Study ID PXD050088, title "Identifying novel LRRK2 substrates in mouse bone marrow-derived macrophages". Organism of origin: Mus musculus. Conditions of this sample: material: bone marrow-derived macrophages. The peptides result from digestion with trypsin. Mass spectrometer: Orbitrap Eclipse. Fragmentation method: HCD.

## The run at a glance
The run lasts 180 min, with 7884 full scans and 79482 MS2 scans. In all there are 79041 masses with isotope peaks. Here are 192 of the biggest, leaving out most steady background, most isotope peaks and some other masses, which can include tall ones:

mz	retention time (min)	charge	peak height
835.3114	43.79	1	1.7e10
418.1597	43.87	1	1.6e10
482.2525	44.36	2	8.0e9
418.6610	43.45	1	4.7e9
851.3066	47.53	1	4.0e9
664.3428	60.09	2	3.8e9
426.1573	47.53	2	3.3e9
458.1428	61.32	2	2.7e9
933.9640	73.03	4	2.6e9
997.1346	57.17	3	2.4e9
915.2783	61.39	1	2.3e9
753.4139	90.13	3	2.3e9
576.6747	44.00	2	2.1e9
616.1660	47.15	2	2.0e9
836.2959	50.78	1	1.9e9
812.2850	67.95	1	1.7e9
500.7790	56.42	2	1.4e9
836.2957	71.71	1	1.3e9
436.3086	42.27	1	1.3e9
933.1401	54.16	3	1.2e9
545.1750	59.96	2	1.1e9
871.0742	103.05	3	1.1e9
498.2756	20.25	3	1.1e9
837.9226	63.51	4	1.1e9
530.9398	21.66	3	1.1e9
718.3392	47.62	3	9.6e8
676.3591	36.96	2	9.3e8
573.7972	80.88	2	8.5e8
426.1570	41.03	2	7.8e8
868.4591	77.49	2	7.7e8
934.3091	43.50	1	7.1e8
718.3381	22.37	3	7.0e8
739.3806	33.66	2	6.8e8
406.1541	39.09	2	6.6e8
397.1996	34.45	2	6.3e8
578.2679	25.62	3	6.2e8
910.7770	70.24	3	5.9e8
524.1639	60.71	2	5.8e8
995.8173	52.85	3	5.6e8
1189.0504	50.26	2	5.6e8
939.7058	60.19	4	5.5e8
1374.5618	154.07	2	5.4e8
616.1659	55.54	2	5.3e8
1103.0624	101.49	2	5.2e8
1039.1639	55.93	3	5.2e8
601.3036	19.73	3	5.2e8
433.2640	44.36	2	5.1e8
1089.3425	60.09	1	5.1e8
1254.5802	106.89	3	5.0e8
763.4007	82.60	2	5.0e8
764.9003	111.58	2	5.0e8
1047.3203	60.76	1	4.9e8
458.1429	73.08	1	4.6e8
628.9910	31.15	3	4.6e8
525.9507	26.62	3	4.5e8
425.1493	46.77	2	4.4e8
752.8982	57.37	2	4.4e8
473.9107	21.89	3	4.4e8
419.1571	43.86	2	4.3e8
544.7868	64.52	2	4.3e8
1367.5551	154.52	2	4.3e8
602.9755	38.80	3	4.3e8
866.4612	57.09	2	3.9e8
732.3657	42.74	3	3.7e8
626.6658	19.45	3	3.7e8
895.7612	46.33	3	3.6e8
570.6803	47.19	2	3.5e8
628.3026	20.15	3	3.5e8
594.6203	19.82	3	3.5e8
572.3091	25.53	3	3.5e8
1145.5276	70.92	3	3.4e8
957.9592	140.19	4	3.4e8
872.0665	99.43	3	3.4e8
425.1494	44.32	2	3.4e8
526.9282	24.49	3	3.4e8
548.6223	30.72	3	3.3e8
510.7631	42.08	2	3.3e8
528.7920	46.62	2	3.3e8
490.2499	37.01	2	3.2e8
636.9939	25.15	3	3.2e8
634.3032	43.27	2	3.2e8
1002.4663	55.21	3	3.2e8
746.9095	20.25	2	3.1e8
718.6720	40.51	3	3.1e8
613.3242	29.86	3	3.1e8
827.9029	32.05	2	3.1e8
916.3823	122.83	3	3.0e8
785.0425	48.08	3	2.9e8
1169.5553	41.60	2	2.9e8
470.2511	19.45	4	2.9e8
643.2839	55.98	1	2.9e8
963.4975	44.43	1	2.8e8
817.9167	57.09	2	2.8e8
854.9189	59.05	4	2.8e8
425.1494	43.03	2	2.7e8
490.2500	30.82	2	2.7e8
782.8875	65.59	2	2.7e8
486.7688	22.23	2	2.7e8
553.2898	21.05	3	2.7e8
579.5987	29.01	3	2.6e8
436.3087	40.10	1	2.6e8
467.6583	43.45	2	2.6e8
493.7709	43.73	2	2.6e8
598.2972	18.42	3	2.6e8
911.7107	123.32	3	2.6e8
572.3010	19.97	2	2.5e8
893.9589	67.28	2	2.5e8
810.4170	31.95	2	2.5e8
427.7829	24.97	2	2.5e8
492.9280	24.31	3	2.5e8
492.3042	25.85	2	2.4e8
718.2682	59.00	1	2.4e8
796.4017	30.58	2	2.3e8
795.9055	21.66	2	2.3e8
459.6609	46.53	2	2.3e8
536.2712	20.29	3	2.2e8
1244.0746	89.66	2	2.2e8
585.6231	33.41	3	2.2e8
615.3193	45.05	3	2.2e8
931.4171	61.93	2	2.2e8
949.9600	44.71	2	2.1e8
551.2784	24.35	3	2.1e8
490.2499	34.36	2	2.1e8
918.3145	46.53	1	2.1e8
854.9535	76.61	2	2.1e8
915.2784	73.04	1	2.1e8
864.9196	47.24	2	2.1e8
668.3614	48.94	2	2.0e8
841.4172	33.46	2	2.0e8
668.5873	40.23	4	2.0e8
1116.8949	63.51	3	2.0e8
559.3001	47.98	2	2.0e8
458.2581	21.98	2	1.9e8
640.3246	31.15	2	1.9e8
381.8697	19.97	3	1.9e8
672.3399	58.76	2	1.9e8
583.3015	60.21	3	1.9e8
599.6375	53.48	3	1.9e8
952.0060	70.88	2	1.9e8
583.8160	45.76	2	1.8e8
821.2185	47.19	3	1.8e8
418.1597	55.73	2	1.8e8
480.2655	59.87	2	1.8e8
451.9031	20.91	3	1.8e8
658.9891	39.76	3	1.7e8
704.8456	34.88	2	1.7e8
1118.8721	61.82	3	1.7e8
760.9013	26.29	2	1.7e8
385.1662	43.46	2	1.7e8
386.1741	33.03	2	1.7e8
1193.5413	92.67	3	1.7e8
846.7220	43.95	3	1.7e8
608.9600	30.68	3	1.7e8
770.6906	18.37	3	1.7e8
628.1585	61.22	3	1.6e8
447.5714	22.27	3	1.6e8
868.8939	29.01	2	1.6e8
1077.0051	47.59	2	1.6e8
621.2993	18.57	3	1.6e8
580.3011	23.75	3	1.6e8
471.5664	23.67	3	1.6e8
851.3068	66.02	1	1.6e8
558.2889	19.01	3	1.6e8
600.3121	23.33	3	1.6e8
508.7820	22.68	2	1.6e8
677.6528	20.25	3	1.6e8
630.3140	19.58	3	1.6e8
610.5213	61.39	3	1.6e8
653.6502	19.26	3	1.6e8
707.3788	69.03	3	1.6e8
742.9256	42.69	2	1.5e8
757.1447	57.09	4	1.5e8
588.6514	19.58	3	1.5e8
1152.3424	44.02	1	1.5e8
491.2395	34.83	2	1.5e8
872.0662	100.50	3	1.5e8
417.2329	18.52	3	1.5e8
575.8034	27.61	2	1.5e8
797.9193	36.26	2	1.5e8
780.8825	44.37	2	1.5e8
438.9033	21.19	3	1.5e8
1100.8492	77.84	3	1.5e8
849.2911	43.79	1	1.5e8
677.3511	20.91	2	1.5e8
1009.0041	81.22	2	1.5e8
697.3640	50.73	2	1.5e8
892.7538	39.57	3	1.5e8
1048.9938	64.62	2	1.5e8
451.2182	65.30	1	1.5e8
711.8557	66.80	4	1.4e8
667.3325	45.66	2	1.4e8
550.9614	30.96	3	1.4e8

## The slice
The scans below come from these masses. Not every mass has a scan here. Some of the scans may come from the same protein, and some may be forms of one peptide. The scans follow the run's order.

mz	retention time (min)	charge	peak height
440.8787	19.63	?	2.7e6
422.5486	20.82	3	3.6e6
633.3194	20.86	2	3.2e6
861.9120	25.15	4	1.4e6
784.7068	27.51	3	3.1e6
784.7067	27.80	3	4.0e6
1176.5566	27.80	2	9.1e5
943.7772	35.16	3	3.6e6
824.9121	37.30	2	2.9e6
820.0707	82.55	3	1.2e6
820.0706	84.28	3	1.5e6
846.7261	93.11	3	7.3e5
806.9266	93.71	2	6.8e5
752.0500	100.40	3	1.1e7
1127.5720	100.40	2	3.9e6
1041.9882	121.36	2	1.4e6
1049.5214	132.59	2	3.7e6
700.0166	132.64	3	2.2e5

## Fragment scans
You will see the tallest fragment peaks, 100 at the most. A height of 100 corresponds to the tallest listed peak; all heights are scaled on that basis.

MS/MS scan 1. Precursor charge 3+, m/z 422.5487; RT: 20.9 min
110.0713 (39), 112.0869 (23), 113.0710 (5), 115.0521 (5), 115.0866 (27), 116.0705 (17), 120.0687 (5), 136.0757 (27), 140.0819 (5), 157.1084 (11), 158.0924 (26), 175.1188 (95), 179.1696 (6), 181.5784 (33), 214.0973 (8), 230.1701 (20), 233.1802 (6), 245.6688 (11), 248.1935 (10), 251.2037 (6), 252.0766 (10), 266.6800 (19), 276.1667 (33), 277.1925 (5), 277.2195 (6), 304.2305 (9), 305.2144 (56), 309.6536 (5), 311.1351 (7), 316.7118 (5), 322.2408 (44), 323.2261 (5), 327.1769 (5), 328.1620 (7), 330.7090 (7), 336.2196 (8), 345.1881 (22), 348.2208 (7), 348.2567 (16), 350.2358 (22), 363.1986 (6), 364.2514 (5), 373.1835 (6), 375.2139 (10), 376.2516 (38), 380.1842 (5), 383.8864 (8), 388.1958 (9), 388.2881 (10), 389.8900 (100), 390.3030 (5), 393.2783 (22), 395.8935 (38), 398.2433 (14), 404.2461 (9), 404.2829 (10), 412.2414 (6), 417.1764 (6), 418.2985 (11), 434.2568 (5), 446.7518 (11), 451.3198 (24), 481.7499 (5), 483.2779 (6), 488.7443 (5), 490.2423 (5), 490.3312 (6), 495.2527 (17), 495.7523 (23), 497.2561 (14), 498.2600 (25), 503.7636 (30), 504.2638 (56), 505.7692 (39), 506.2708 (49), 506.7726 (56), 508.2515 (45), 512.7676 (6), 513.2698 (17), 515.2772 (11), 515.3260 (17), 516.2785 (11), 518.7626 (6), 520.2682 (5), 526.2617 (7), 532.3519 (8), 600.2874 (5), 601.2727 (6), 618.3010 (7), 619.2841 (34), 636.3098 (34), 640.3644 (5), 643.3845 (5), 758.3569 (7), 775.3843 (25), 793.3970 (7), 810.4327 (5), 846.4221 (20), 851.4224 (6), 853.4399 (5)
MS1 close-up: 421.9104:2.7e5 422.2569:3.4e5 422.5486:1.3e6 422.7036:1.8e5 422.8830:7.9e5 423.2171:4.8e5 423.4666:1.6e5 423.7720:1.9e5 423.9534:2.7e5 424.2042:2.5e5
Peak annotations: 175.12 y1 +R | 276.17 y2 +T | 376.25 b1 +(+304.21)-A | 532.35 b2 +R | 266.68 b2^2+ | 330.71 b3^2+ +Q | 412.24 b4^2+ +Y | 157.11 y1-H2O | 158.09 y1-NH3 | 345.19 y3-H3PO4 | 508.25 y4-H3PO4 | 636.31 y5-H3PO4 | 515.33 b2-NH3 | 643.38 b3-NH3 | 446.75 b5-H3PO4^2+ | 348.26 a1 | 389.89 prec-H3PO4^3+ | 112.09 Imm-R-NH3 | 136.08 Imm-Y | 305.21 whole tag
Proposed sequence: (+304.21)-ARQYS(+79.97)TR
Reliability: secure
Other candidates: none

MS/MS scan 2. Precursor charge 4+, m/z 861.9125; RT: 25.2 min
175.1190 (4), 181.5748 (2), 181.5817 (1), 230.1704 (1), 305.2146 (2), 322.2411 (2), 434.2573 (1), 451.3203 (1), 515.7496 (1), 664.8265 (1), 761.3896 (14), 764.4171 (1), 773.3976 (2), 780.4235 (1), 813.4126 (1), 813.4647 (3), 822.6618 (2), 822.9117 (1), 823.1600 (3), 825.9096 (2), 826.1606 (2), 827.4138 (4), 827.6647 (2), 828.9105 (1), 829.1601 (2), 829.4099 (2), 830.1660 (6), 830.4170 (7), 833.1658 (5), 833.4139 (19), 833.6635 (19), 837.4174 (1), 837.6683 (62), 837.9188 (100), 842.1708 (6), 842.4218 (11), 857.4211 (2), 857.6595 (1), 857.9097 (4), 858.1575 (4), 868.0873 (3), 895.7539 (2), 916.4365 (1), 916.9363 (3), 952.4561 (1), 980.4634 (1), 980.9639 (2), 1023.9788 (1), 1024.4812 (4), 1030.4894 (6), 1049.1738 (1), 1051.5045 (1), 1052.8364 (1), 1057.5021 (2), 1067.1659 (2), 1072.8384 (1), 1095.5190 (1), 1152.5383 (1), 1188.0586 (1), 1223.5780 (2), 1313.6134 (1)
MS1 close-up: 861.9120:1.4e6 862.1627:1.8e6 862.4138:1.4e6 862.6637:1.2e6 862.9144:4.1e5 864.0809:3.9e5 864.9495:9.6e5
Peak annotations: 175.12 y1 +R | 761.39 y9 | 1030.49 y12 +PGD | 515.75 y12^2+ | 916.44 y22^2+ | 980.46 y24^2+ +GA | 434.26 b1 +(+304.21)-E | 764.42 b4 +RSS | 1067.17 b33^3+ | 1313.61 y15-NH3 | 837.42 prec-H3PO4^4+ | 857.66 prec-NH3^4+ | 305.21 whole tag | 857.91 prec-NH3^4+ isotope | 858.16 prec-NH3^4+ 2nd isotope | 980.96 y24^2+ isotope
Proposed sequence: (+304.21)-ERSSRAANAAS(+79.97)GAGGSSAAAGSRPGDGGSLGSGAR
Reliability: outside chance
Other candidates: (+304.21)-ERS(+79.97)SRAANAASGAGGSSAAAGSRPGDGGSLGSGAR (outside chance); (+304.21)-ERSS(+79.97)RAANAASGAGGSSAAAGSRPGDGGSLGSGAR (outside chance)

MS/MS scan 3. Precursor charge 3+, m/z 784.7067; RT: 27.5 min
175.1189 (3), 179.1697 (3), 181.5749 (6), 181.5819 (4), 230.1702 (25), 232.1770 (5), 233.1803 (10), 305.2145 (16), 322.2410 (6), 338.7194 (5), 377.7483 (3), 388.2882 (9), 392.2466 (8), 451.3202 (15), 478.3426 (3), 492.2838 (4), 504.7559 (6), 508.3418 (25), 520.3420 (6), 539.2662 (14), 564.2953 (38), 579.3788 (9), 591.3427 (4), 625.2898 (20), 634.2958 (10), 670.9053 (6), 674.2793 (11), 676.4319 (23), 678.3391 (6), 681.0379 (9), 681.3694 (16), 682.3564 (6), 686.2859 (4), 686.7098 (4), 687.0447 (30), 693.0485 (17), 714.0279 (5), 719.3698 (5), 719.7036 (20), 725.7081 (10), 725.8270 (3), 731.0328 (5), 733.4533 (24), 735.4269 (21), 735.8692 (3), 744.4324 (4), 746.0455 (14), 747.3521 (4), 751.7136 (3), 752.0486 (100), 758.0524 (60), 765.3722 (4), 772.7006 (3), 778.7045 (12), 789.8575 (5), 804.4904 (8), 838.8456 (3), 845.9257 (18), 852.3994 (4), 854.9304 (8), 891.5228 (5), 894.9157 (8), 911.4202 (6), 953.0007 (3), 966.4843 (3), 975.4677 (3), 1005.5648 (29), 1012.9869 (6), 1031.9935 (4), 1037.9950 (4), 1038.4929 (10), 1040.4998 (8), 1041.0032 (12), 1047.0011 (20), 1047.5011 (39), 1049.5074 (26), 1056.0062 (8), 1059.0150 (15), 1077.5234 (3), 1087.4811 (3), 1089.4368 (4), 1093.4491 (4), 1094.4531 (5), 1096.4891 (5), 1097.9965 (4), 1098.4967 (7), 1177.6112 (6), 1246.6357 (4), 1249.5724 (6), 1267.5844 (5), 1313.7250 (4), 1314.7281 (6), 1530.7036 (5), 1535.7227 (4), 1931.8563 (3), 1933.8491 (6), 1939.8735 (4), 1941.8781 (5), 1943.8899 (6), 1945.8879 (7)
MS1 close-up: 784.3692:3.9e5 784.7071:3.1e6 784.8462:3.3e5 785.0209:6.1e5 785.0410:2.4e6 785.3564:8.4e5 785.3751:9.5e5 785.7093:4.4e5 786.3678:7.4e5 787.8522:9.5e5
Peak annotations: 451.32 y1 +K(+304.21) | 508.34 y2 +G | 579.38 y3 +A | 676.43 y4 +P | 338.72 y4^2+ | 733.45 y5 +G | 804.49 y6 +A | 891.52 y7 +S | 1005.56 y9 +GG | 1177.61 y11 +GD | 894.92 y17^2+ | 392.25 b1 +(+304.21)-S | 564.30 b3 +GD | 678.34 b5 +GG | 765.37 b6 +S | 852.40 b7 +S | 504.76 b8^2+ +R | 674.28 b11^2+ +S(+79.97)GD | 838.85 b16^2+ | 1246.64 y12-H3PO4 | 845.93 y17-H3PO4^2+ | 1077.52 b9-H3PO4 | 539.27 b9-H3PO4^2+ | 1249.57 b11-H3PO4 | 625.29 b11-H3PO4^2+ | 725.83 b14-H3PO4^2+ | 789.86 b16-H3PO4^2+ | 752.05 prec-H3PO4^3+ | 778.70 prec-H2O^3+ | 305.21 whole tag
Proposed sequence: (+304.21)-SGDGGSSRS(+79.97)GDGGSAGPAGK(+304.21)
Reliability: secure
Other candidates: none

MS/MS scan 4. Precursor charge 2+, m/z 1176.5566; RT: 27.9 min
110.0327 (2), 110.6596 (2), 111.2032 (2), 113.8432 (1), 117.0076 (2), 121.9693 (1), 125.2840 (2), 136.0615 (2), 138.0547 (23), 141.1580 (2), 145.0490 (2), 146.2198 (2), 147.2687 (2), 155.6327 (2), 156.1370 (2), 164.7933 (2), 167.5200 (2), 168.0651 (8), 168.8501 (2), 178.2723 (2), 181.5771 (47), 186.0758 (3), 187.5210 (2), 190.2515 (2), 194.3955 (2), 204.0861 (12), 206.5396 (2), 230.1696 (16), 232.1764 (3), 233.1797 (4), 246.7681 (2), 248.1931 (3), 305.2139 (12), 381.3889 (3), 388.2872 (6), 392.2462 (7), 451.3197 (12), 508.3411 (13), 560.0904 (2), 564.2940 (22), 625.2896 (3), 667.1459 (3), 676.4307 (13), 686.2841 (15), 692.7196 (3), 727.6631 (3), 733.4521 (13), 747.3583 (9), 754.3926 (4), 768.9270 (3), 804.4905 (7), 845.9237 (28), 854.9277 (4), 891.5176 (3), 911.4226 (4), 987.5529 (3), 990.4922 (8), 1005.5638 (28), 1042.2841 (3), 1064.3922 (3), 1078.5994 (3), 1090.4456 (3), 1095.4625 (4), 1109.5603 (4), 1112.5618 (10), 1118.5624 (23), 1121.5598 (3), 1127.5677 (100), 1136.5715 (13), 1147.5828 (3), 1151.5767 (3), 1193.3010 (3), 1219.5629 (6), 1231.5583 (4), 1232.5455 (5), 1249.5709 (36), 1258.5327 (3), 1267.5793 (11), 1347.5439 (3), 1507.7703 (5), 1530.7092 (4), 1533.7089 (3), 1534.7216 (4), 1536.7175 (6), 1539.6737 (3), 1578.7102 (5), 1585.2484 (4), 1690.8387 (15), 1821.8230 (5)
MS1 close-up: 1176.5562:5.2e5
The same neutral mass as scan 3, in a different charge state and at about the same time. A modification may sit on another residue here, which would move the fragments between the two sites. Recurring here: that scan's b3, y1, y2, y4, y5, y6, y7 and y9.
Peak annotations: 451.32 y1 +K(+304.21) | 508.34 y2 +G | 676.43 y4 +PA | 733.45 y5 +G | 804.49 y6 +A | 891.52 y7 +S | 1005.56 y9 +GG | 1507.77 y14 | 754.39 y14^2+ | 392.25 b1 +(+304.21)-S | 564.29 b3 +GD | 1347.54 b11 | 987.55 y9-H2O | 1690.84 y17-H3PO4 | 845.92 y17-H3PO4^2+ | 747.36 b6-H3PO4 | 990.49 b8-H3PO4 | 1249.57 b11-H3PO4 | 625.29 b11-H3PO4^2+ | 1578.71 b16-H3PO4 | 1127.57 prec-H3PO4^2+ | 305.21 whole tag
Proposed sequence: (+304.21)-SGDGGS(+79.97)SRSGDGGSAGPAGK(+304.21)
Reliability: probable
Other candidates: none

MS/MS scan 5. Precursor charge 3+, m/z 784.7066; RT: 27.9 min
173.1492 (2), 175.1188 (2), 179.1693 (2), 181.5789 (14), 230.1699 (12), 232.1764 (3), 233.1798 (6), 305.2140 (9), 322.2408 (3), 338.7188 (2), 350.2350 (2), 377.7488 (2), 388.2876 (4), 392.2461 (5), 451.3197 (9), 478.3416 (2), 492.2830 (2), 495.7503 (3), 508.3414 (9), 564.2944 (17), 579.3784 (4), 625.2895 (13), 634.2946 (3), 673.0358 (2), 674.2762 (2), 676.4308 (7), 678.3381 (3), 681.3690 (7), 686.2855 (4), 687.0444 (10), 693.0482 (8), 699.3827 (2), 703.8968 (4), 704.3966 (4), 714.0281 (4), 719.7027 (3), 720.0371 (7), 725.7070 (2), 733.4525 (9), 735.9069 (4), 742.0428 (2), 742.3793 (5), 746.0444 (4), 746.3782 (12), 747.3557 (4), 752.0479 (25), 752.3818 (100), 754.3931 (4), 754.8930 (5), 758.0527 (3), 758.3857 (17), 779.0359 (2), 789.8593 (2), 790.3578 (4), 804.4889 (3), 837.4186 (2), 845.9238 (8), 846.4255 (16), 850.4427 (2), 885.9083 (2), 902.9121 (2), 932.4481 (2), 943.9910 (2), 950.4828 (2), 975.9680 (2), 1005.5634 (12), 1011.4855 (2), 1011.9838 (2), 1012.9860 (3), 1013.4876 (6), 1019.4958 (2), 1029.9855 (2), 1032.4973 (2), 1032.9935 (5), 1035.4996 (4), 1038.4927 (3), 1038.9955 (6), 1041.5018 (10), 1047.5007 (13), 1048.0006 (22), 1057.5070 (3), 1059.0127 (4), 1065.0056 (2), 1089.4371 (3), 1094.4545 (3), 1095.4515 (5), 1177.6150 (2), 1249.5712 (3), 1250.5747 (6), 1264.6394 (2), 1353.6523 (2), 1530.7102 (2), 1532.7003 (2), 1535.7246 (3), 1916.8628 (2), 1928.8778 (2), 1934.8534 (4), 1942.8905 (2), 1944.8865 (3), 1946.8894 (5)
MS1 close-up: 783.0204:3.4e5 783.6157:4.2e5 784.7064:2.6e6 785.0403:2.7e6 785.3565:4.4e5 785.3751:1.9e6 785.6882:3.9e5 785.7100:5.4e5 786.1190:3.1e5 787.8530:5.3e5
The same precursor as scan 3 and at about the same time. A modification may sit on another residue here, which would move the fragments between the two sites. Recurring here: scan 3's y2, y3, y4, y4^2+, y5, y6, y9 and y11.
Peak annotations: 451.32 y1 +K(+304.21) | 508.34 y2 +G | 579.38 y3 +A | 676.43 y4 +P | 338.72 y4^2+ | 733.45 y5 +G | 804.49 y6 +A | 1005.56 y9 +GGS | 1177.62 y11 +GD | 1264.64 y12 +S | 754.39 y14^2+ +SR | 392.25 b1 +(+304.21)-S | 564.29 b3 +GD | 678.34 b5 +GG | 674.28 b11^2+ | 845.92 y17-H3PO4^2+ | 885.91 y17-H2O^2+ | 747.36 b6-H3PO4 | 495.75 b8-H3PO4^2+ | 1249.57 b11-H3PO4 | 625.29 b11-H3PO4^2+ | 789.86 b16-H3PO4^2+ | 752.05 prec-H3PO4^3+ | 779.04 prec-NH3^3+ | 305.21 whole tag | 754.89 y14^2+ isotope | 846.43 y17-H3PO4^2+ isotope
Proposed sequence: (+304.21)-SGDGGS(+79.97)SRSGDGGSAGPAGK(+304.21)
Reliability: probable
Other candidates: (+304.21)-SGDGGSS(+79.97)RSGDGGSAGPAGK(+304.21) (outside chance)

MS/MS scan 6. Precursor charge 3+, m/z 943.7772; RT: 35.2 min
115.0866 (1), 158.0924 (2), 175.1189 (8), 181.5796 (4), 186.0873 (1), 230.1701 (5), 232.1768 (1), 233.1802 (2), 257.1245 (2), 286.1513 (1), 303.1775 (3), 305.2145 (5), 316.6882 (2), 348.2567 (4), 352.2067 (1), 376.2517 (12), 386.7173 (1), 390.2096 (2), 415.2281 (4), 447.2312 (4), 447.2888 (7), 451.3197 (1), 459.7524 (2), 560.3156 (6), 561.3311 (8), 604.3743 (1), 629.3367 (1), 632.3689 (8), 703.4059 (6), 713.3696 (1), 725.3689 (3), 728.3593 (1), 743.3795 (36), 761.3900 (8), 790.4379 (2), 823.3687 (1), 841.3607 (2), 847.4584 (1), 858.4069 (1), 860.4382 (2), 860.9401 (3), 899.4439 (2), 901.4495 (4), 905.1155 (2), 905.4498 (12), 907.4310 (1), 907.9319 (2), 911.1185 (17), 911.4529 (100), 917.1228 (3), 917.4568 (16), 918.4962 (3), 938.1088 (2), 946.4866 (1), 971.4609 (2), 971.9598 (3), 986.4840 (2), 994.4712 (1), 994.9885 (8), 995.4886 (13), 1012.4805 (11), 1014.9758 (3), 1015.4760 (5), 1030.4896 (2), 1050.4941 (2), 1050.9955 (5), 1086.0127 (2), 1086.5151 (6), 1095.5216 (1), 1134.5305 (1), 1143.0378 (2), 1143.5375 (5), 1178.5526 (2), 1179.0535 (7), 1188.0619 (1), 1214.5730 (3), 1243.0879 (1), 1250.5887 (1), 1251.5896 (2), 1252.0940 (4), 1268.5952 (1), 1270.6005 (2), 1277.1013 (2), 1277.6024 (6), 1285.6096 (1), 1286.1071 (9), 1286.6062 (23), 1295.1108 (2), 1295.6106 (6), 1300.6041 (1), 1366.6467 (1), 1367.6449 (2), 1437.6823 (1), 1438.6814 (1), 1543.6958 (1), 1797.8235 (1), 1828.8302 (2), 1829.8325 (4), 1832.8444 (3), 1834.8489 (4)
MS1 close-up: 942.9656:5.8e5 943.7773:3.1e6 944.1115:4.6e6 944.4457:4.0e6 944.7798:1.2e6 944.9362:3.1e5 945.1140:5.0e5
Peak annotations: 175.12 y1 +R | 303.18 y3 +GA | 390.21 y4 +S | 447.23 y5 +G | 560.32 y6 +L | 841.36 y9 +GGS(+79.97) | 376.25 b1 +(+304.21)-A | 447.29 b2 +A | 561.33 b3 +N | 632.37 b4 +A | 703.41 b5 +A | 790.44 b6 +S | 847.46 b7 +G | 918.50 b8 +A | 860.44 b18^2+ | 994.99 b21^2+ +PGD | 158.09 y1-NH3 | 286.15 y3-NH3 | 629.34 y7-H3PO4 | 743.38 y9-H3PO4 | 858.41 y10-H3PO4 | 1012.48 y12-H3PO4 | 907.43 y22-H3PO4^2+ | 971.46 y24-H3PO4^2+ | 1050.49 y26-H3PO4^2+ | 1086.01 y27-H3PO4^2+ | 1143.04 y28-H3PO4^2+ | 1178.55 y29-H3PO4^2+ | 986.48 b21-NH3^2+ | 1086.52 b24-H3PO4^2+ | 348.26 a1 | 604.37 a4 | 911.12 prec-H3PO4^3+ | 938.11 prec-NH3^3+ | 186.09 int GAG | 257.12 int ANA | 305.21 whole tag | 860.94 b18^2+ isotope | 907.93 y22-H3PO4^2+ isotope | 971.96 y24-H3PO4^2+ isotope | 995.49 b21^2+ isotope | 1179.05 y29-H3PO4^2+ isotope
Proposed sequence: (+304.21)-AANAASGAGGSSAAAGSRPGDGGS(+79.97)LGSGAR
Reliability: secure
Other candidates: none

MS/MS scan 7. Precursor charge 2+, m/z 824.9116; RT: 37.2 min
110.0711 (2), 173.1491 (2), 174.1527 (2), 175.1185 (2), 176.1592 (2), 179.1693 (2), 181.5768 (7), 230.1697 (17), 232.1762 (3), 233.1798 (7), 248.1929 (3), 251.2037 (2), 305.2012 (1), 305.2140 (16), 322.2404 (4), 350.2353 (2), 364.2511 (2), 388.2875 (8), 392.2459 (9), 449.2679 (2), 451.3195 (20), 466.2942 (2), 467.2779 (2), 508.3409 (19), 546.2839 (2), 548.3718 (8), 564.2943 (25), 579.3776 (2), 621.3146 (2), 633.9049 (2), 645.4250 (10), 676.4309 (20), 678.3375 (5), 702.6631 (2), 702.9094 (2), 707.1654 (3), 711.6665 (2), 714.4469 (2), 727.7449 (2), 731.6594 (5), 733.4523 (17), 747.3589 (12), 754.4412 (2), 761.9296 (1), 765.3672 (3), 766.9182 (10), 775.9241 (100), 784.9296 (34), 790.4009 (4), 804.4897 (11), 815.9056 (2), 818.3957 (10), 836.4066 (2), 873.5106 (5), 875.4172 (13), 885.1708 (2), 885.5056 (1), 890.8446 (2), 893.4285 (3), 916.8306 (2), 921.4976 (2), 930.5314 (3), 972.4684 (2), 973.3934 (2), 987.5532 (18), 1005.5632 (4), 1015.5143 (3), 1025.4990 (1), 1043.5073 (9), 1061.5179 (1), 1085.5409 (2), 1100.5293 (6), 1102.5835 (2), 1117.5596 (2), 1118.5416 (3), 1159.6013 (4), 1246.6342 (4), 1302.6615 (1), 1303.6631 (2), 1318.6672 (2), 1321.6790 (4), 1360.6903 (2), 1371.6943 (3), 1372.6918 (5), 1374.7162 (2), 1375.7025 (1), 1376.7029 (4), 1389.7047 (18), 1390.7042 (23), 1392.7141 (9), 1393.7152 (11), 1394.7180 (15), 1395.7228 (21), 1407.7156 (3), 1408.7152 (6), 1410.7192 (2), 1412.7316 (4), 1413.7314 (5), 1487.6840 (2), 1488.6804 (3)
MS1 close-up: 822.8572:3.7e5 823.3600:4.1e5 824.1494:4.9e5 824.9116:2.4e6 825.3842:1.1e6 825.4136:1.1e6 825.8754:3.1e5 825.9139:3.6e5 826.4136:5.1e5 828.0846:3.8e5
Relative to scan 5, this peptide measures about 703.29 Da lighter. Recurring here: scan 5's b3, b5, y1, y2, y3, y4, y5 and y6.
Peak annotations: 451.32 y1 +K(+304.21) | 508.34 y2 +G | 579.38 y3 +A | 676.43 y4 +P | 733.45 y5 +G | 804.49 y6 +A | 392.25 b1 +(+304.21)-S | 449.27 b2 +G | 564.29 b3 +D | 621.31 b4 +G | 678.34 b5 +G | 973.39 b8 +S(+79.97)AG | 873.51 y7-H3PO4 | 930.53 y8-H3PO4 | 987.55 y9-H3PO4 | 1102.58 y10-H3PO4 | 1159.60 y11-H3PO4 | 546.28 b3-H2O | 747.36 b6-H3PO4 | 818.40 b7-H3PO4 | 875.42 b8-H3PO4 | 972.47 b9-H3PO4 | 1043.51 b10-H3PO4 | 1100.53 b11-H3PO4 | 364.25 a1 | 775.92 prec-H3PO4^2+ | 815.91 prec-H2O^2+ | 305.21 whole tag
Proposed sequence: (+304.21)-SGDGGS(+79.97)AGPAGK(+304.21)
Reliability: secure
Other candidates: none

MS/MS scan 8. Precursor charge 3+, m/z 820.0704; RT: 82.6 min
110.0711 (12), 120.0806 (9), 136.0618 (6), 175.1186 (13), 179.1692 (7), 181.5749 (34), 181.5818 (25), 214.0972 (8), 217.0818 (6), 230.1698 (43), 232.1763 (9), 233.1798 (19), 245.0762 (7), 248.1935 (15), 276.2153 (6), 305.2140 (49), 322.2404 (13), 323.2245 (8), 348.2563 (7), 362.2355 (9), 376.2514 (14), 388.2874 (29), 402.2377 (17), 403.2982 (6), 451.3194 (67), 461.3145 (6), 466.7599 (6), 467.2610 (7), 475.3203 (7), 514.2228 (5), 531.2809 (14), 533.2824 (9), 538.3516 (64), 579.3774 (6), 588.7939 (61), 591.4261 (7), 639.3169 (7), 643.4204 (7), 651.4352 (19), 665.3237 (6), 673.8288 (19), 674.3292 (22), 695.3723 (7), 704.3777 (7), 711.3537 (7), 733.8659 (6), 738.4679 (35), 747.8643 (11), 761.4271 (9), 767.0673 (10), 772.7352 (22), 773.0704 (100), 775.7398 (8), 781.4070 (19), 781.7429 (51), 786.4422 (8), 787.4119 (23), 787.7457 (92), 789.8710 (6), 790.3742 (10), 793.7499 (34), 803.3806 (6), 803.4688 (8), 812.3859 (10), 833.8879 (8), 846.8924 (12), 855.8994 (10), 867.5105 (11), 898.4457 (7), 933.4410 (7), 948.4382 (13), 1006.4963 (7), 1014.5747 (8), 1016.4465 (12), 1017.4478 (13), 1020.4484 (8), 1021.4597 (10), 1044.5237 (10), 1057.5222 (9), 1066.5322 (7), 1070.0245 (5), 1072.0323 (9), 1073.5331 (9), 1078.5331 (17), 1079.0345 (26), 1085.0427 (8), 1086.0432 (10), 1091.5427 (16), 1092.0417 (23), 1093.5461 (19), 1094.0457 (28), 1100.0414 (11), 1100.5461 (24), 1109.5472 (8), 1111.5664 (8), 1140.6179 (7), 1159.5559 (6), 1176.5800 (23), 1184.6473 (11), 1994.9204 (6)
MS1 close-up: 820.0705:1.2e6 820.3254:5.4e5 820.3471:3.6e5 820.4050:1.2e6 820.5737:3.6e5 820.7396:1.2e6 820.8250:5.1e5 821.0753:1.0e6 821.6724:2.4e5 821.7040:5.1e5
Peak annotations: 451.32 y1 +K(+304.21) | 538.35 y2 +S | 651.44 y3 +L | 738.47 y4 +S | 867.51 y5 +E | 1014.57 y6 +F | 362.24 b1 +(+304.21)-G | 475.32 b2 +L | 803.47 b5 +GRD | 402.24 b5^2+ | 466.76 b6^2+ +E | 531.28 b7^2+ +E | 1176.58 b8 +D | 588.79 b8^2+ | 639.32 b9^2+ +T | 1184.65 y8-H3PO4 | 786.44 b5-NH3 | 1044.52 b7-NH3 | 1159.56 b8-NH3 | 673.83 b10-H3PO4^2+ | 787.41 prec-H3PO4^3+ | 120.08 Imm-F | 305.21 whole tag | 467.26 b6^2+ isotope | 674.33 b10-H3PO4^2+ isotope
Proposed sequence: (+304.21)-GLGRDEEDTS(+79.97)FESLSK(+304.21)
Reliability: secure
Other candidates: none

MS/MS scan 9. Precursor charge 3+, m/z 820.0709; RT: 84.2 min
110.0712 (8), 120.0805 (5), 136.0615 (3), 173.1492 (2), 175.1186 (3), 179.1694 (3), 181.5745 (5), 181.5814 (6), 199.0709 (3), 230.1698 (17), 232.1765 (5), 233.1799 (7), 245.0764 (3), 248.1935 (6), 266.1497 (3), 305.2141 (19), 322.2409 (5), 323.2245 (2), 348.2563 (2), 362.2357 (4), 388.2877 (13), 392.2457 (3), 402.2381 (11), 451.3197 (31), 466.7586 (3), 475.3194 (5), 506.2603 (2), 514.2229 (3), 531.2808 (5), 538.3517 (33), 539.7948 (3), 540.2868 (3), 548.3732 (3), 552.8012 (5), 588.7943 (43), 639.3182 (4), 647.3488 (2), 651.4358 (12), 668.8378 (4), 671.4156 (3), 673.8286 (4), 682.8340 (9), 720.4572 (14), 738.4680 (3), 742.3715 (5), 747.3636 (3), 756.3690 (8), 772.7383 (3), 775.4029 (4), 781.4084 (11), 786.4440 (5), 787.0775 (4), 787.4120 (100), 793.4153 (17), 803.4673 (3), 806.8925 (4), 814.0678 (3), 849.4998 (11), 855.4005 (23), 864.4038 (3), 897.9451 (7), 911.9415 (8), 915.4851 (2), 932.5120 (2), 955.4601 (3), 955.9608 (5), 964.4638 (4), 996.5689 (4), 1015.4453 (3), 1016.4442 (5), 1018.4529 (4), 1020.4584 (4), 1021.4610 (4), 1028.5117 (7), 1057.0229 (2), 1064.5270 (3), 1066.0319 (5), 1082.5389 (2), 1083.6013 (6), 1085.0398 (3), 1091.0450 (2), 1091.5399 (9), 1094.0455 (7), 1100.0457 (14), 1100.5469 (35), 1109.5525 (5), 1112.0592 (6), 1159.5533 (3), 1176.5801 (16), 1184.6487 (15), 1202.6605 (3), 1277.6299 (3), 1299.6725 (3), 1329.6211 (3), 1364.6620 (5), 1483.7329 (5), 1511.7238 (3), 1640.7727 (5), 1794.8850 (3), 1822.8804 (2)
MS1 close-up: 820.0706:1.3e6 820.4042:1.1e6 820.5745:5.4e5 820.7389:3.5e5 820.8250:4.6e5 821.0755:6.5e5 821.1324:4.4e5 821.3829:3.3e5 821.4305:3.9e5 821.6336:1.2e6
The same precursor as scan 8, but 2 min later. A modification may sit on another residue here, which would move the fragments between the two sites. The peaks in common include that scan's b6^2+, b7^2+, b8, b8^2+, b9^2+, y1, y2 and y3.
Peak annotations: 451.32 y1 +K(+304.21) | 538.35 y2 +S | 651.44 y3 +L | 362.24 b1 +(+304.21)-G | 475.32 b2 +L | 803.47 b5 +GRD | 402.24 b5^2+ | 932.51 b6 +E | 466.76 b6^2+ | 531.28 b7^2+ +E | 1176.58 b8 +D | 588.79 b8^2+ | 1277.63 b9 +T | 639.32 b9^2+ | 1364.66 b10 +S | 682.83 b10^2+ | 1511.72 b11 +F | 756.37 b11^2+ | 1640.77 b12 +E | 720.46 y4-H3PO4 | 849.50 y5-H3PO4 | 996.57 y6-H3PO4 | 1083.60 y7-H3PO4 | 1184.65 y8-H3PO4 | 1299.67 y9-H3PO4 | 671.42 b4-NH3 | 786.44 b5-NH3 | 915.49 b6-NH3 | 1159.55 b8-NH3 | 673.83 b10-H2O^2+ | 747.36 b11-H2O^2+ | 855.40 b13-H3PO4^2+ | 1822.88 b14-H3PO4 | 911.94 b14-H3PO4^2+ | 955.46 b15-H3PO4^2+ | 1483.73 a11 | 787.41 prec-H3PO4^3+ | 814.07 prec-H2O^3+ | 245.08 int DE | 120.08 Imm-F | 305.21 whole tag | 955.96 b15-H3PO4^2+ isotope
Proposed sequence: (+304.21)-GLGRDEEDTSFES(+79.97)LSK(+304.21)
Reliability: secure
Other candidates: none

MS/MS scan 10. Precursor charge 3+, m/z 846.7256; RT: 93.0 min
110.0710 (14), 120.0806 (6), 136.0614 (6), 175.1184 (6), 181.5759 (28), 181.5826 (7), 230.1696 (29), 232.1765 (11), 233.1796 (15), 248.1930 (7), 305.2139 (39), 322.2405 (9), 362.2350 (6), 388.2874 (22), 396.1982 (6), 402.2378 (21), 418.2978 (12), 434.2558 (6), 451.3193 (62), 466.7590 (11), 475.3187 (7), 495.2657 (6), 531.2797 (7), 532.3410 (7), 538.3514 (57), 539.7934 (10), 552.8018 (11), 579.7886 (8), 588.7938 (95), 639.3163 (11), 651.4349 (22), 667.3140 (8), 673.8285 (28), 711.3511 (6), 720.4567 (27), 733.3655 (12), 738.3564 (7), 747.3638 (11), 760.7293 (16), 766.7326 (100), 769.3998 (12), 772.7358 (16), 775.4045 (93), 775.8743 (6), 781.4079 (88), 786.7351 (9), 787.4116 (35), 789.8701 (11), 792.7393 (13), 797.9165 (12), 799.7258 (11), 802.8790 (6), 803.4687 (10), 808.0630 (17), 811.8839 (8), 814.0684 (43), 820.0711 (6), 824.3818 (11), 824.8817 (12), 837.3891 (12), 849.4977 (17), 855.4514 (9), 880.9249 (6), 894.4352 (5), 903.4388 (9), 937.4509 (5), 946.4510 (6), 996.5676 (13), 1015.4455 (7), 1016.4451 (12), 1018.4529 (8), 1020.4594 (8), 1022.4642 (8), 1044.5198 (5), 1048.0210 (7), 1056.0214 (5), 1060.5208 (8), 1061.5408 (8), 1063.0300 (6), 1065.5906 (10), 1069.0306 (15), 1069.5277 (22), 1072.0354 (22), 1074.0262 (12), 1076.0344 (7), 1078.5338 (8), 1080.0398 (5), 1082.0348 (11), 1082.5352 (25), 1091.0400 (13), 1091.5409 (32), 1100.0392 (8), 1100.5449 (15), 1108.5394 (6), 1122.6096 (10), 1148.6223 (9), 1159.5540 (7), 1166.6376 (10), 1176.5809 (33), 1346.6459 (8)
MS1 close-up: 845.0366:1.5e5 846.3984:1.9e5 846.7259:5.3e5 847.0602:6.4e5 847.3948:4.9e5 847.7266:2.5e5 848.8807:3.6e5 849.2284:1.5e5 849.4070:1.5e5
Compared with scan 9, the neutral mass is about 79.96 Da heavier. Shared peaks include that scan's b6^2+, b7^2+, b8, b8^2+, b9^2+, y1, y2 and y3.
Peak annotations: 451.32 y1 +K(+304.21) | 538.35 y2 +S | 651.43 y3 +L | 362.24 b1 +(+304.21)-G | 475.32 b2 +L | 532.34 b3 +G | 803.47 b5 +RD | 402.24 b5^2+ | 466.76 b6^2+ +E | 531.28 b7^2+ +E | 1176.58 b8 +D | 588.79 b8^2+ | 639.32 b9^2+ +T | 720.46 y4-H3PO4 | 849.50 y5-H3PO4 | 996.57 y6-H3PO4 | 1044.52 b7-NH3 | 1159.55 b8-NH3 | 579.79 b8-H2O^2+ | 1346.65 b10-H3PO4 | 673.83 b10-H3PO4^2+ | 747.36 b11-H3PO4^2+ | 811.88 b12-H3PO4^2+ | 814.07 prec-H3PO4^3+ | 120.08 Imm-F | 305.21 whole tag
Proposed sequence: (+304.21)-GLGRDEEDTS(+79.97)FES(+79.97)LSK(+304.21)
Reliability: secure
Other candidates: none

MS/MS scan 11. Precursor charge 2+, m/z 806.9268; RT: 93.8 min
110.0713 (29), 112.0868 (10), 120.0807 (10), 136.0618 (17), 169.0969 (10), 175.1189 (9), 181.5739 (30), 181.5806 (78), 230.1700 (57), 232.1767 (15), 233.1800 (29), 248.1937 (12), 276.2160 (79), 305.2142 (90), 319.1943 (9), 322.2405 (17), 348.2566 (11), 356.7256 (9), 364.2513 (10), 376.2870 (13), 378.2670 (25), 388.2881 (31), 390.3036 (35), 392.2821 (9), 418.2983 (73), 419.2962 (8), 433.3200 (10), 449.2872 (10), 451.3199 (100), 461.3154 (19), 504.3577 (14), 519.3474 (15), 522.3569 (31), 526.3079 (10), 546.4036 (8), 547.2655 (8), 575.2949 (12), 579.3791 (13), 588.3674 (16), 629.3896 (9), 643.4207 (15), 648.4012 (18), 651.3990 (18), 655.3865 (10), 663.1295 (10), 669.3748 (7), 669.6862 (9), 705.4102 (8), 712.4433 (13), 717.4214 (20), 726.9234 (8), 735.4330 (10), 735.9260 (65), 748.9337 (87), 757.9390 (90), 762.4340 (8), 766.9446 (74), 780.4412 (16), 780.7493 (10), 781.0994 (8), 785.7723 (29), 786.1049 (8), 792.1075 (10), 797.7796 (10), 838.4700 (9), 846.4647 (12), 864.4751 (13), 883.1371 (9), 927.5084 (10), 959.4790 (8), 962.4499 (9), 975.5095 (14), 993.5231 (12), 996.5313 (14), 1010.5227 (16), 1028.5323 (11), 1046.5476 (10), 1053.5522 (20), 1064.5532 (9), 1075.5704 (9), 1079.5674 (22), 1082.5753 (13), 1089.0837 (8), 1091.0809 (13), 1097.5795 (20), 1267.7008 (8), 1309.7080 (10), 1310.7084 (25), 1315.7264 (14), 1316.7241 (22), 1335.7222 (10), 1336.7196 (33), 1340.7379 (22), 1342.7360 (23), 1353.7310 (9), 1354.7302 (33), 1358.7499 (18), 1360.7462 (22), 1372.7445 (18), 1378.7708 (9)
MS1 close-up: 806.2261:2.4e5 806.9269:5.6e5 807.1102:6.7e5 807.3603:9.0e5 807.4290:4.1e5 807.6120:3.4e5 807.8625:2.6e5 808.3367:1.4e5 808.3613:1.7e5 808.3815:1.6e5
Peak annotations: 451.32 y1 +K(+304.21) | 522.36 y2 +A | 651.40 y3 +E | 780.44 y4 +E | 927.51 y5 +F | 418.30 b1 +(+304.21)-I | 519.35 b2 +T | 962.45 b5 +S(+79.97)FE | 762.43 y4-H2O | 996.53 y6-H3PO4 | 1097.58 y7-H3PO4 | 588.37 b3-H3PO4 | 735.43 b4-H3PO4 | 864.48 b5-H3PO4 | 993.52 b6-H3PO4 | 1064.55 b7-H3PO4 | 390.30 a1 | 757.94 prec-H3PO4^2+ | 120.08 Imm-F | 305.21 whole tag
Proposed sequence: (+304.21)-ITS(+79.97)FEEAK(+304.21)
Reliability: secure
Other candidates: none

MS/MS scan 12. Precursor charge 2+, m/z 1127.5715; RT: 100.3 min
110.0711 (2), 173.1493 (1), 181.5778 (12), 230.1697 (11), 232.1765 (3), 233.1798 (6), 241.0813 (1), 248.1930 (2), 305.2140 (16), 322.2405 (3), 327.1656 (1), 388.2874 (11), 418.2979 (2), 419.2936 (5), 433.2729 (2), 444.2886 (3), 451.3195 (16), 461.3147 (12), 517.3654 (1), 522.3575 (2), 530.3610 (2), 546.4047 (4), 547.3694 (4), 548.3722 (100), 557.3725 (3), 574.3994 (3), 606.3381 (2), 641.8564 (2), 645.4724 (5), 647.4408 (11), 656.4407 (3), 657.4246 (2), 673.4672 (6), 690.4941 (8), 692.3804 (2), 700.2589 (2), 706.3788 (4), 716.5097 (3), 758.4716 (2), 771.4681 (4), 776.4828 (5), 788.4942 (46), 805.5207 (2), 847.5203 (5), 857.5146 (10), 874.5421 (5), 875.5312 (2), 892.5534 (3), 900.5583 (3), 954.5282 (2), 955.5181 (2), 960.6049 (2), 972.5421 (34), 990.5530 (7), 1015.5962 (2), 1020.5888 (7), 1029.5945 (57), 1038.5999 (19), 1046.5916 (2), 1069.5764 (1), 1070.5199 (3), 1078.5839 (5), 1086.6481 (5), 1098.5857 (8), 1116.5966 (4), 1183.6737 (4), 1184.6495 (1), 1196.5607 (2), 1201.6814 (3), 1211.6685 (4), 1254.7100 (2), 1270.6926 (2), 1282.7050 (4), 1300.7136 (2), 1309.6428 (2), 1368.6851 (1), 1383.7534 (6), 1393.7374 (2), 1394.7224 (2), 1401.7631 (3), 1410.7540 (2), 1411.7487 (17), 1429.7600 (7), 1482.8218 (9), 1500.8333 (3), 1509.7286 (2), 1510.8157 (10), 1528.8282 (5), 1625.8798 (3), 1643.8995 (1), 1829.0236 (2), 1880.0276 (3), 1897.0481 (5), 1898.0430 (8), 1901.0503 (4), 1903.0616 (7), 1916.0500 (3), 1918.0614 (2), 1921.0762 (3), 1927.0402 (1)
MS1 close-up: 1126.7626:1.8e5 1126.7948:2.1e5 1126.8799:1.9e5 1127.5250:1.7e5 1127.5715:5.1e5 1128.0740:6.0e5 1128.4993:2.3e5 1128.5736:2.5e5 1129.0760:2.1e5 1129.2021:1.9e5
Peak annotations: 451.32 y1 +K(+304.21) | 548.37 y2 +P | 647.44 y3 +V | 776.48 y4 +E | 847.52 y5 +A | 960.60 y6 +L | 461.31 b1 +(+304.21)-R | 574.40 b2 +L | 673.47 b3 +V | 788.49 b4 +D | 1070.52 b6 +S(+79.97)D | 530.36 y2-H2O | 758.47 y4-H2O | 1086.65 y8-H3PO4 | 1201.68 y9-H3PO4 | 557.37 b2-NH3 | 656.44 b3-NH3 | 771.47 b4-NH3 | 857.51 b5-H3PO4 | 972.54 b6-H3PO4 | 1196.56 b8-H3PO4 | 1309.64 b9-H3PO4 | 1509.73 b11-H3PO4 | 546.40 a2 | 645.47 a3 | 1078.58 prec-H3PO4^2+ | 305.21 whole tag
Proposed sequence: (+304.21)-RLVDS(+79.97)DGS(+79.97)LAEVPK(+304.21)
Reliability: secure
Other candidates: none

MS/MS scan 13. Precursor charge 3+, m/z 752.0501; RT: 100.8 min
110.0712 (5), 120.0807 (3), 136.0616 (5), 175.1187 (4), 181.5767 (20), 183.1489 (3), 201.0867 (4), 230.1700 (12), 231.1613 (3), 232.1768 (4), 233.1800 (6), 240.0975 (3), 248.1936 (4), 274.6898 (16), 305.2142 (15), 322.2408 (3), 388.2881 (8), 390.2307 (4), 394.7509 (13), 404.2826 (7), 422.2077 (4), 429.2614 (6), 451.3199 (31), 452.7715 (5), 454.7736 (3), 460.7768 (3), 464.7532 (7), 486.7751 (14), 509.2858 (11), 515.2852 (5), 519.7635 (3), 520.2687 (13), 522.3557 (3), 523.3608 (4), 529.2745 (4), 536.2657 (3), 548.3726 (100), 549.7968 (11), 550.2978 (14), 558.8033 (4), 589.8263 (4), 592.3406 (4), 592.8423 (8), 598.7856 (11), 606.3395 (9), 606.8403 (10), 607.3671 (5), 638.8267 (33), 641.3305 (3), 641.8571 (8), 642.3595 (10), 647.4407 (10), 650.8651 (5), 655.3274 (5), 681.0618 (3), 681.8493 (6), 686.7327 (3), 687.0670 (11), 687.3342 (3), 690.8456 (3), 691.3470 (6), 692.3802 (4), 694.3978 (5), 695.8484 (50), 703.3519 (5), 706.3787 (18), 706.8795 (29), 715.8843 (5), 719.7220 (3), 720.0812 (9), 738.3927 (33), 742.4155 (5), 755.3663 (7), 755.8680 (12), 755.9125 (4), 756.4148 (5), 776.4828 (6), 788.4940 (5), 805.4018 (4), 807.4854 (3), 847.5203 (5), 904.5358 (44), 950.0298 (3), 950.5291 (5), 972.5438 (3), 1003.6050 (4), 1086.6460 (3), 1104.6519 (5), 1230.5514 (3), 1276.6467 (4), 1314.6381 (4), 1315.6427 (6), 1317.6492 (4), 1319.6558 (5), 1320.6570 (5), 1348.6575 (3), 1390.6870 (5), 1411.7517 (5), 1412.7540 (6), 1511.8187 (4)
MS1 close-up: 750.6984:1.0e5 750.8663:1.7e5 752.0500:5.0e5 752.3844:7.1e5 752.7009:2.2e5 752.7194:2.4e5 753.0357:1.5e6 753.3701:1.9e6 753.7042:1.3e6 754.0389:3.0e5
Same neutral mass as scan 12, at another charge. Recurring here: scan 12's b4, y1, y2, y3, y4 and y5.
Peak annotations: 451.32 y1 +K(+304.21) | 548.37 y2 +P | 274.69 y2^2+ | 647.44 y3 +V | 776.48 y4 +E | 847.52 y5 +A | 231.16 b1^2+ +(+304.21)-R | 788.49 b4 +LVD | 394.75 b4^2+ | 1086.65 y8-H3PO4 | 429.26 b5-H3PO4^2+ | 972.54 b6-H3PO4 | 486.78 b6-H3PO4^2+ | 515.29 b7-H3PO4^2+ | 598.79 b8-H3PO4^2+ | 655.33 b9-H3PO4^2+ | 690.85 b10-H3PO4^2+ | 755.37 b11-H3PO4^2+ | 305.21 whole tag | 755.87 b11-H3PO4^2+ isotope
Proposed sequence: (+304.21)-RLVDS(+79.97)DGS(+79.97)LAEVPK(+304.21)
Reliability: secure
Other candidates: none

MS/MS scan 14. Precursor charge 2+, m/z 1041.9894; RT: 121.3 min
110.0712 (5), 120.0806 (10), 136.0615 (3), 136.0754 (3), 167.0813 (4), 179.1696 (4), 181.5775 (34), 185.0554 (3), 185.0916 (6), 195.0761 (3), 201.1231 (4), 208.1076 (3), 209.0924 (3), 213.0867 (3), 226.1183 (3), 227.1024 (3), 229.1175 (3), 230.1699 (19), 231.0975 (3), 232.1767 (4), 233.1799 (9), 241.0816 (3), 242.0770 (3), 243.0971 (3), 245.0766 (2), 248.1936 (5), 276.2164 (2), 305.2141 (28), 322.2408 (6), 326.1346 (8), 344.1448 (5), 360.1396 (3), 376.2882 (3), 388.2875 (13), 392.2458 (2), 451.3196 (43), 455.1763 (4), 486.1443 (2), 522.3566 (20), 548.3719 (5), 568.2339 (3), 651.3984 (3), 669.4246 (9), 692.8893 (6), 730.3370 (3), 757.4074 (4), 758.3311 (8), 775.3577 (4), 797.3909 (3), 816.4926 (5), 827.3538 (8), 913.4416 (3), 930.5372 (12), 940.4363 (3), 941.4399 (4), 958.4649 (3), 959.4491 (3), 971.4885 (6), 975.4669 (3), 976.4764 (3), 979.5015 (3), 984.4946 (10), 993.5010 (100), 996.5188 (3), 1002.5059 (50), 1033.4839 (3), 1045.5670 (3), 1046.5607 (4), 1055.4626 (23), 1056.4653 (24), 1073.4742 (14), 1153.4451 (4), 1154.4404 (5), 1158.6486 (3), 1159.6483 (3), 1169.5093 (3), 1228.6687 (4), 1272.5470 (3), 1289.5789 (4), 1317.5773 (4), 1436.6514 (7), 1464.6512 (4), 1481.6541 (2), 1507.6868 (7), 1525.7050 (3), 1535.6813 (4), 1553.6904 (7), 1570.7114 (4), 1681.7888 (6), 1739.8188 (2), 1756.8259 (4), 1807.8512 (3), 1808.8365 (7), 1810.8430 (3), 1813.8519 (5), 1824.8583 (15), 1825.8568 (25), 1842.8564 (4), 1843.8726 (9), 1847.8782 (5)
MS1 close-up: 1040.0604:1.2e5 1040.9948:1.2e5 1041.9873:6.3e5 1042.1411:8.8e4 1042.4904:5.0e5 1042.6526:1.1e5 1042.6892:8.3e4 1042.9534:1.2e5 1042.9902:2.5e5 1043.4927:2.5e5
Peak annotations: 451.32 y1 +K(+304.21) | 522.36 y2 +A | 669.42 y3 +F | 816.49 y4 +F | 930.54 y5 +N | 1045.57 y6 +D | 1158.65 y7 +L | 1739.82 y11 | 243.10 b2 +(+42.01)-AE | 344.14 b3 +T | 758.33 b6 +EER | 1153.45 b9 +S(+79.97)LD | 797.39 y10-NH3^2+ | 326.13 b3-H2O | 455.18 b4-H2O | 827.35 b7-H3PO4 | 940.44 b8-H3PO4 | 1055.46 b9-H3PO4 | 1169.51 b10-H3PO4 | 730.34 a6 | 1033.48 prec-NH3^2+ | 360.14 int ETE | 120.08 Imm-F | 305.21 whole tag | 1056.47 b9-H3PO4 isotope | 1159.65 y7 isotope
Proposed sequence: (+42.01)-AETEERS(+79.97)LDNFFAK(+304.21)
Reliability: secure
Other candidates: none

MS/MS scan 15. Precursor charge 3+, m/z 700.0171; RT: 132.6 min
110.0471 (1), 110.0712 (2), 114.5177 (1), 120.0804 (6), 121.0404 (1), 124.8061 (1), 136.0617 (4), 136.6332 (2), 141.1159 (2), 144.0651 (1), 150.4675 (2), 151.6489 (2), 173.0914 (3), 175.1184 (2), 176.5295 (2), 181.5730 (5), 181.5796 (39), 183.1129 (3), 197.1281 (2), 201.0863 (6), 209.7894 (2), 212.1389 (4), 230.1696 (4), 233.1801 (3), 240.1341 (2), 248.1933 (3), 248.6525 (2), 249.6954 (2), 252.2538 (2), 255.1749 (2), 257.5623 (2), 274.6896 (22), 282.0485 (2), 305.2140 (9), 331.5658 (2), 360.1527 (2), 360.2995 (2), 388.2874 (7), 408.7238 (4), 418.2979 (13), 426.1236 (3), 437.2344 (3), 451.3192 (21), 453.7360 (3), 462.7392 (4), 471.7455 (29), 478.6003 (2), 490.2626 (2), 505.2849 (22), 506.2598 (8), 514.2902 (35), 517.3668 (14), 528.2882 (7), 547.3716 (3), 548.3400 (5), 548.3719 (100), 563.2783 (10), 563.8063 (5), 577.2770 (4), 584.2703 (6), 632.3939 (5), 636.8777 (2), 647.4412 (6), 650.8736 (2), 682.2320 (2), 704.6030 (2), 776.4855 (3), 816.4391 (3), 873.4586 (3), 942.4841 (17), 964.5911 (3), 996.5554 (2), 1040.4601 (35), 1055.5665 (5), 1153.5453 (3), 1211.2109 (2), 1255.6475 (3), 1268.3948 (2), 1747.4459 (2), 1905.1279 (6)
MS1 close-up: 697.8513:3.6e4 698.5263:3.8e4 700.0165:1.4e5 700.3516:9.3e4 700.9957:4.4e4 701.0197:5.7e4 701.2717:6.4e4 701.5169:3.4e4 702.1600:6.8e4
Compared with scan 12, this peptide measures about 156.10 Da lighter. The peaks in common include that scan's y1, y2, y3 and y4. Moved by the same mass: that scan's b2 to 418.30 (b1 here), b3 to 517.37 (b2 here), b4 to 632.39 (b3 here).
Peak annotations: 451.32 y1 +K(+304.21) | 548.37 y2 +P | 274.69 y2^2+ | 647.44 y3 +V | 776.49 y4 +E | 418.30 b1 +(+304.21)-L | 517.37 b2 +V | 632.39 b3 +D | 816.44 b5-H3PO4 | 873.46 b6-H3PO4 | 1040.46 b7-H3PO4 | 1153.55 b8-H3PO4 | 305.21 whole tag
Proposed sequence: (+304.21)-LVDS(+79.97)DGS(+79.97)LAEVPK(+304.21)
Reliability: secure
Other candidates: none

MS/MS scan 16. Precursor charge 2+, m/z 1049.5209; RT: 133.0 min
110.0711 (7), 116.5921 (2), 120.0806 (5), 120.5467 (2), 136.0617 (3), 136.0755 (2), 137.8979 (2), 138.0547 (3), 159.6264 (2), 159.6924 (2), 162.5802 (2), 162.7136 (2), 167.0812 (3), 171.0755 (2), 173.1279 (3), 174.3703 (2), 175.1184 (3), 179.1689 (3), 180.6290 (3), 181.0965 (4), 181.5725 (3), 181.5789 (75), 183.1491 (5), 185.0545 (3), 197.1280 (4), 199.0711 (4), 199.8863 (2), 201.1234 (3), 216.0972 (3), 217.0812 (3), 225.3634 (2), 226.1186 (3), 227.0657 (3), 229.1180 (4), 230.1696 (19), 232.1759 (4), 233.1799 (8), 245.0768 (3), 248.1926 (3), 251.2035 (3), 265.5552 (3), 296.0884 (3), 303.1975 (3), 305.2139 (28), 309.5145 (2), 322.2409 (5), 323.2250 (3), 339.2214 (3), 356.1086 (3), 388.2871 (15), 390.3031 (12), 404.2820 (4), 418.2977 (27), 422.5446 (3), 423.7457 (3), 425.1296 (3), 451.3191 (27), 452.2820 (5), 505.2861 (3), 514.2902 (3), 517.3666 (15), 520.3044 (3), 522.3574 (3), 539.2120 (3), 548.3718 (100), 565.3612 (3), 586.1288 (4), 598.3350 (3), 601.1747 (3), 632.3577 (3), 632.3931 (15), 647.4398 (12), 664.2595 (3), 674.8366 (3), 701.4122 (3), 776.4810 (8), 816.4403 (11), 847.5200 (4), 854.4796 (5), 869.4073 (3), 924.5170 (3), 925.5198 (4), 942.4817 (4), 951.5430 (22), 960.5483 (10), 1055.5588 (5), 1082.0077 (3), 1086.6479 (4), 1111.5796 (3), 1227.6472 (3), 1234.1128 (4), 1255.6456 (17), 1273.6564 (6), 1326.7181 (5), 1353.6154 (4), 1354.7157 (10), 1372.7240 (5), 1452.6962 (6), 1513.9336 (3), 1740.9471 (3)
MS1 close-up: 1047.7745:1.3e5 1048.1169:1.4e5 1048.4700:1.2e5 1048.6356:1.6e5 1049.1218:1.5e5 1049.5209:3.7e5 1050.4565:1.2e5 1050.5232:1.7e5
The same neutral mass as scan 15, at another charge and at about the same time. Shared peaks include scan 15's b1, b2, b3, y1, y2, y3 and y4.
Peak annotations: 451.32 y1 +K(+304.21) | 548.37 y2 +P | 647.44 y3 +V | 776.48 y4 +E | 847.52 y5 +A | 418.30 b1 +(+304.21)-L | 517.37 b2 +V | 632.39 b3 +D | 1086.65 y8-H3PO4 | 701.41 b4-H3PO4 | 816.44 b5-H3PO4 | 1353.62 b10-H3PO4 | 1452.70 b11-H3PO4 | 390.30 a1 | 305.21 whole tag
Proposed sequence: (+304.21)-LVDS(+79.97)DGS(+79.97)LAEVPK(+304.21)
Reliability: secure
Other candidates: none

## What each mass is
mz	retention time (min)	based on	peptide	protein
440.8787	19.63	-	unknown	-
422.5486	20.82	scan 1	(+304.21)-ARQYS(+79.97)TR	Lamtor1
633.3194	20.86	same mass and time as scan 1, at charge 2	(+304.21)-ARQYS(+79.97)TR	Lamtor1
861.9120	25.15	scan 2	(+304.21)-ERSSRAANAAS(+79.97)GAGGSSAAAGSRPGDGGSLGSGAR (only a guess)	Cdv3, if the peptide is right
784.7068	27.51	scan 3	(+304.21)-SGDGGSSRS(+79.97)GDGGSAGPAGK(+304.21)	Cdv3
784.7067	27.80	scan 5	(+304.21)-SGDGGS(+79.97)SRSGDGGSAGPAGK(+304.21) (site uncertain)	Cdv3
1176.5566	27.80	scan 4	(+304.21)-SGDGGS(+79.97)SRSGDGGSAGPAGK(+304.21)	Cdv3
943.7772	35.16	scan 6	(+304.21)-AANAASGAGGSSAAAGSRPGDGGS(+79.97)LGSGAR	Cdv3
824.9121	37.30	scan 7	(+304.21)-SGDGGS(+79.97)AGPAGK(+304.21)	Cdv3
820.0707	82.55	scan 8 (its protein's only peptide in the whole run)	(+304.21)-GLGRDEEDTS(+79.97)FESLSK(+304.21)	Tank (rests on one peptide)
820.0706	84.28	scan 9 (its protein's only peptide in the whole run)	(+304.21)-GLGRDEEDTSFES(+79.97)LSK(+304.21)	Tank (rests on one peptide)
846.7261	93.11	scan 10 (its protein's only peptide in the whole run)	(+304.21)-GLGRDEEDTS(+79.97)FES(+79.97)LSK(+304.21)	Tank (rests on one peptide)
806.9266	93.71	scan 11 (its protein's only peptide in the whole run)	(+304.21)-ITS(+79.97)FEEAK(+304.21)	Ppp3ca (rests on one peptide)
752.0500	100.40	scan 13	(+304.21)-RLVDS(+79.97)DGS(+79.97)LAEVPK(+304.21)	Steap3
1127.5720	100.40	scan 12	(+304.21)-RLVDS(+79.97)DGS(+79.97)LAEVPK(+304.21)	Steap3
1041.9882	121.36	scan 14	(+42.01)-AETEERS(+79.97)LDNFFAK(+304.21)	Cdv3
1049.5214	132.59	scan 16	(+304.21)-LVDS(+79.97)DGS(+79.97)LAEVPK(+304.21)	Steap3
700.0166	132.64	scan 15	(+304.21)-LVDS(+79.97)DGS(+79.97)LAEVPK(+304.21)	Steap3

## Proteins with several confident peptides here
- Scans 3, 4, 5, 6, 7 and 14: 4 peptides of Protein CDV3 (Cdv3, Q4VAA2). These scans cover residues 2-15, 28-57 and 82-101 of its 281 residues. Scan 2 may belong here too.
- Scans 12, 13, 15 and 16: 2 peptides of Metalloreductase STEAP3 (Steap3, Q8CI59). These scans cover residues 13-26 of its 488 residues.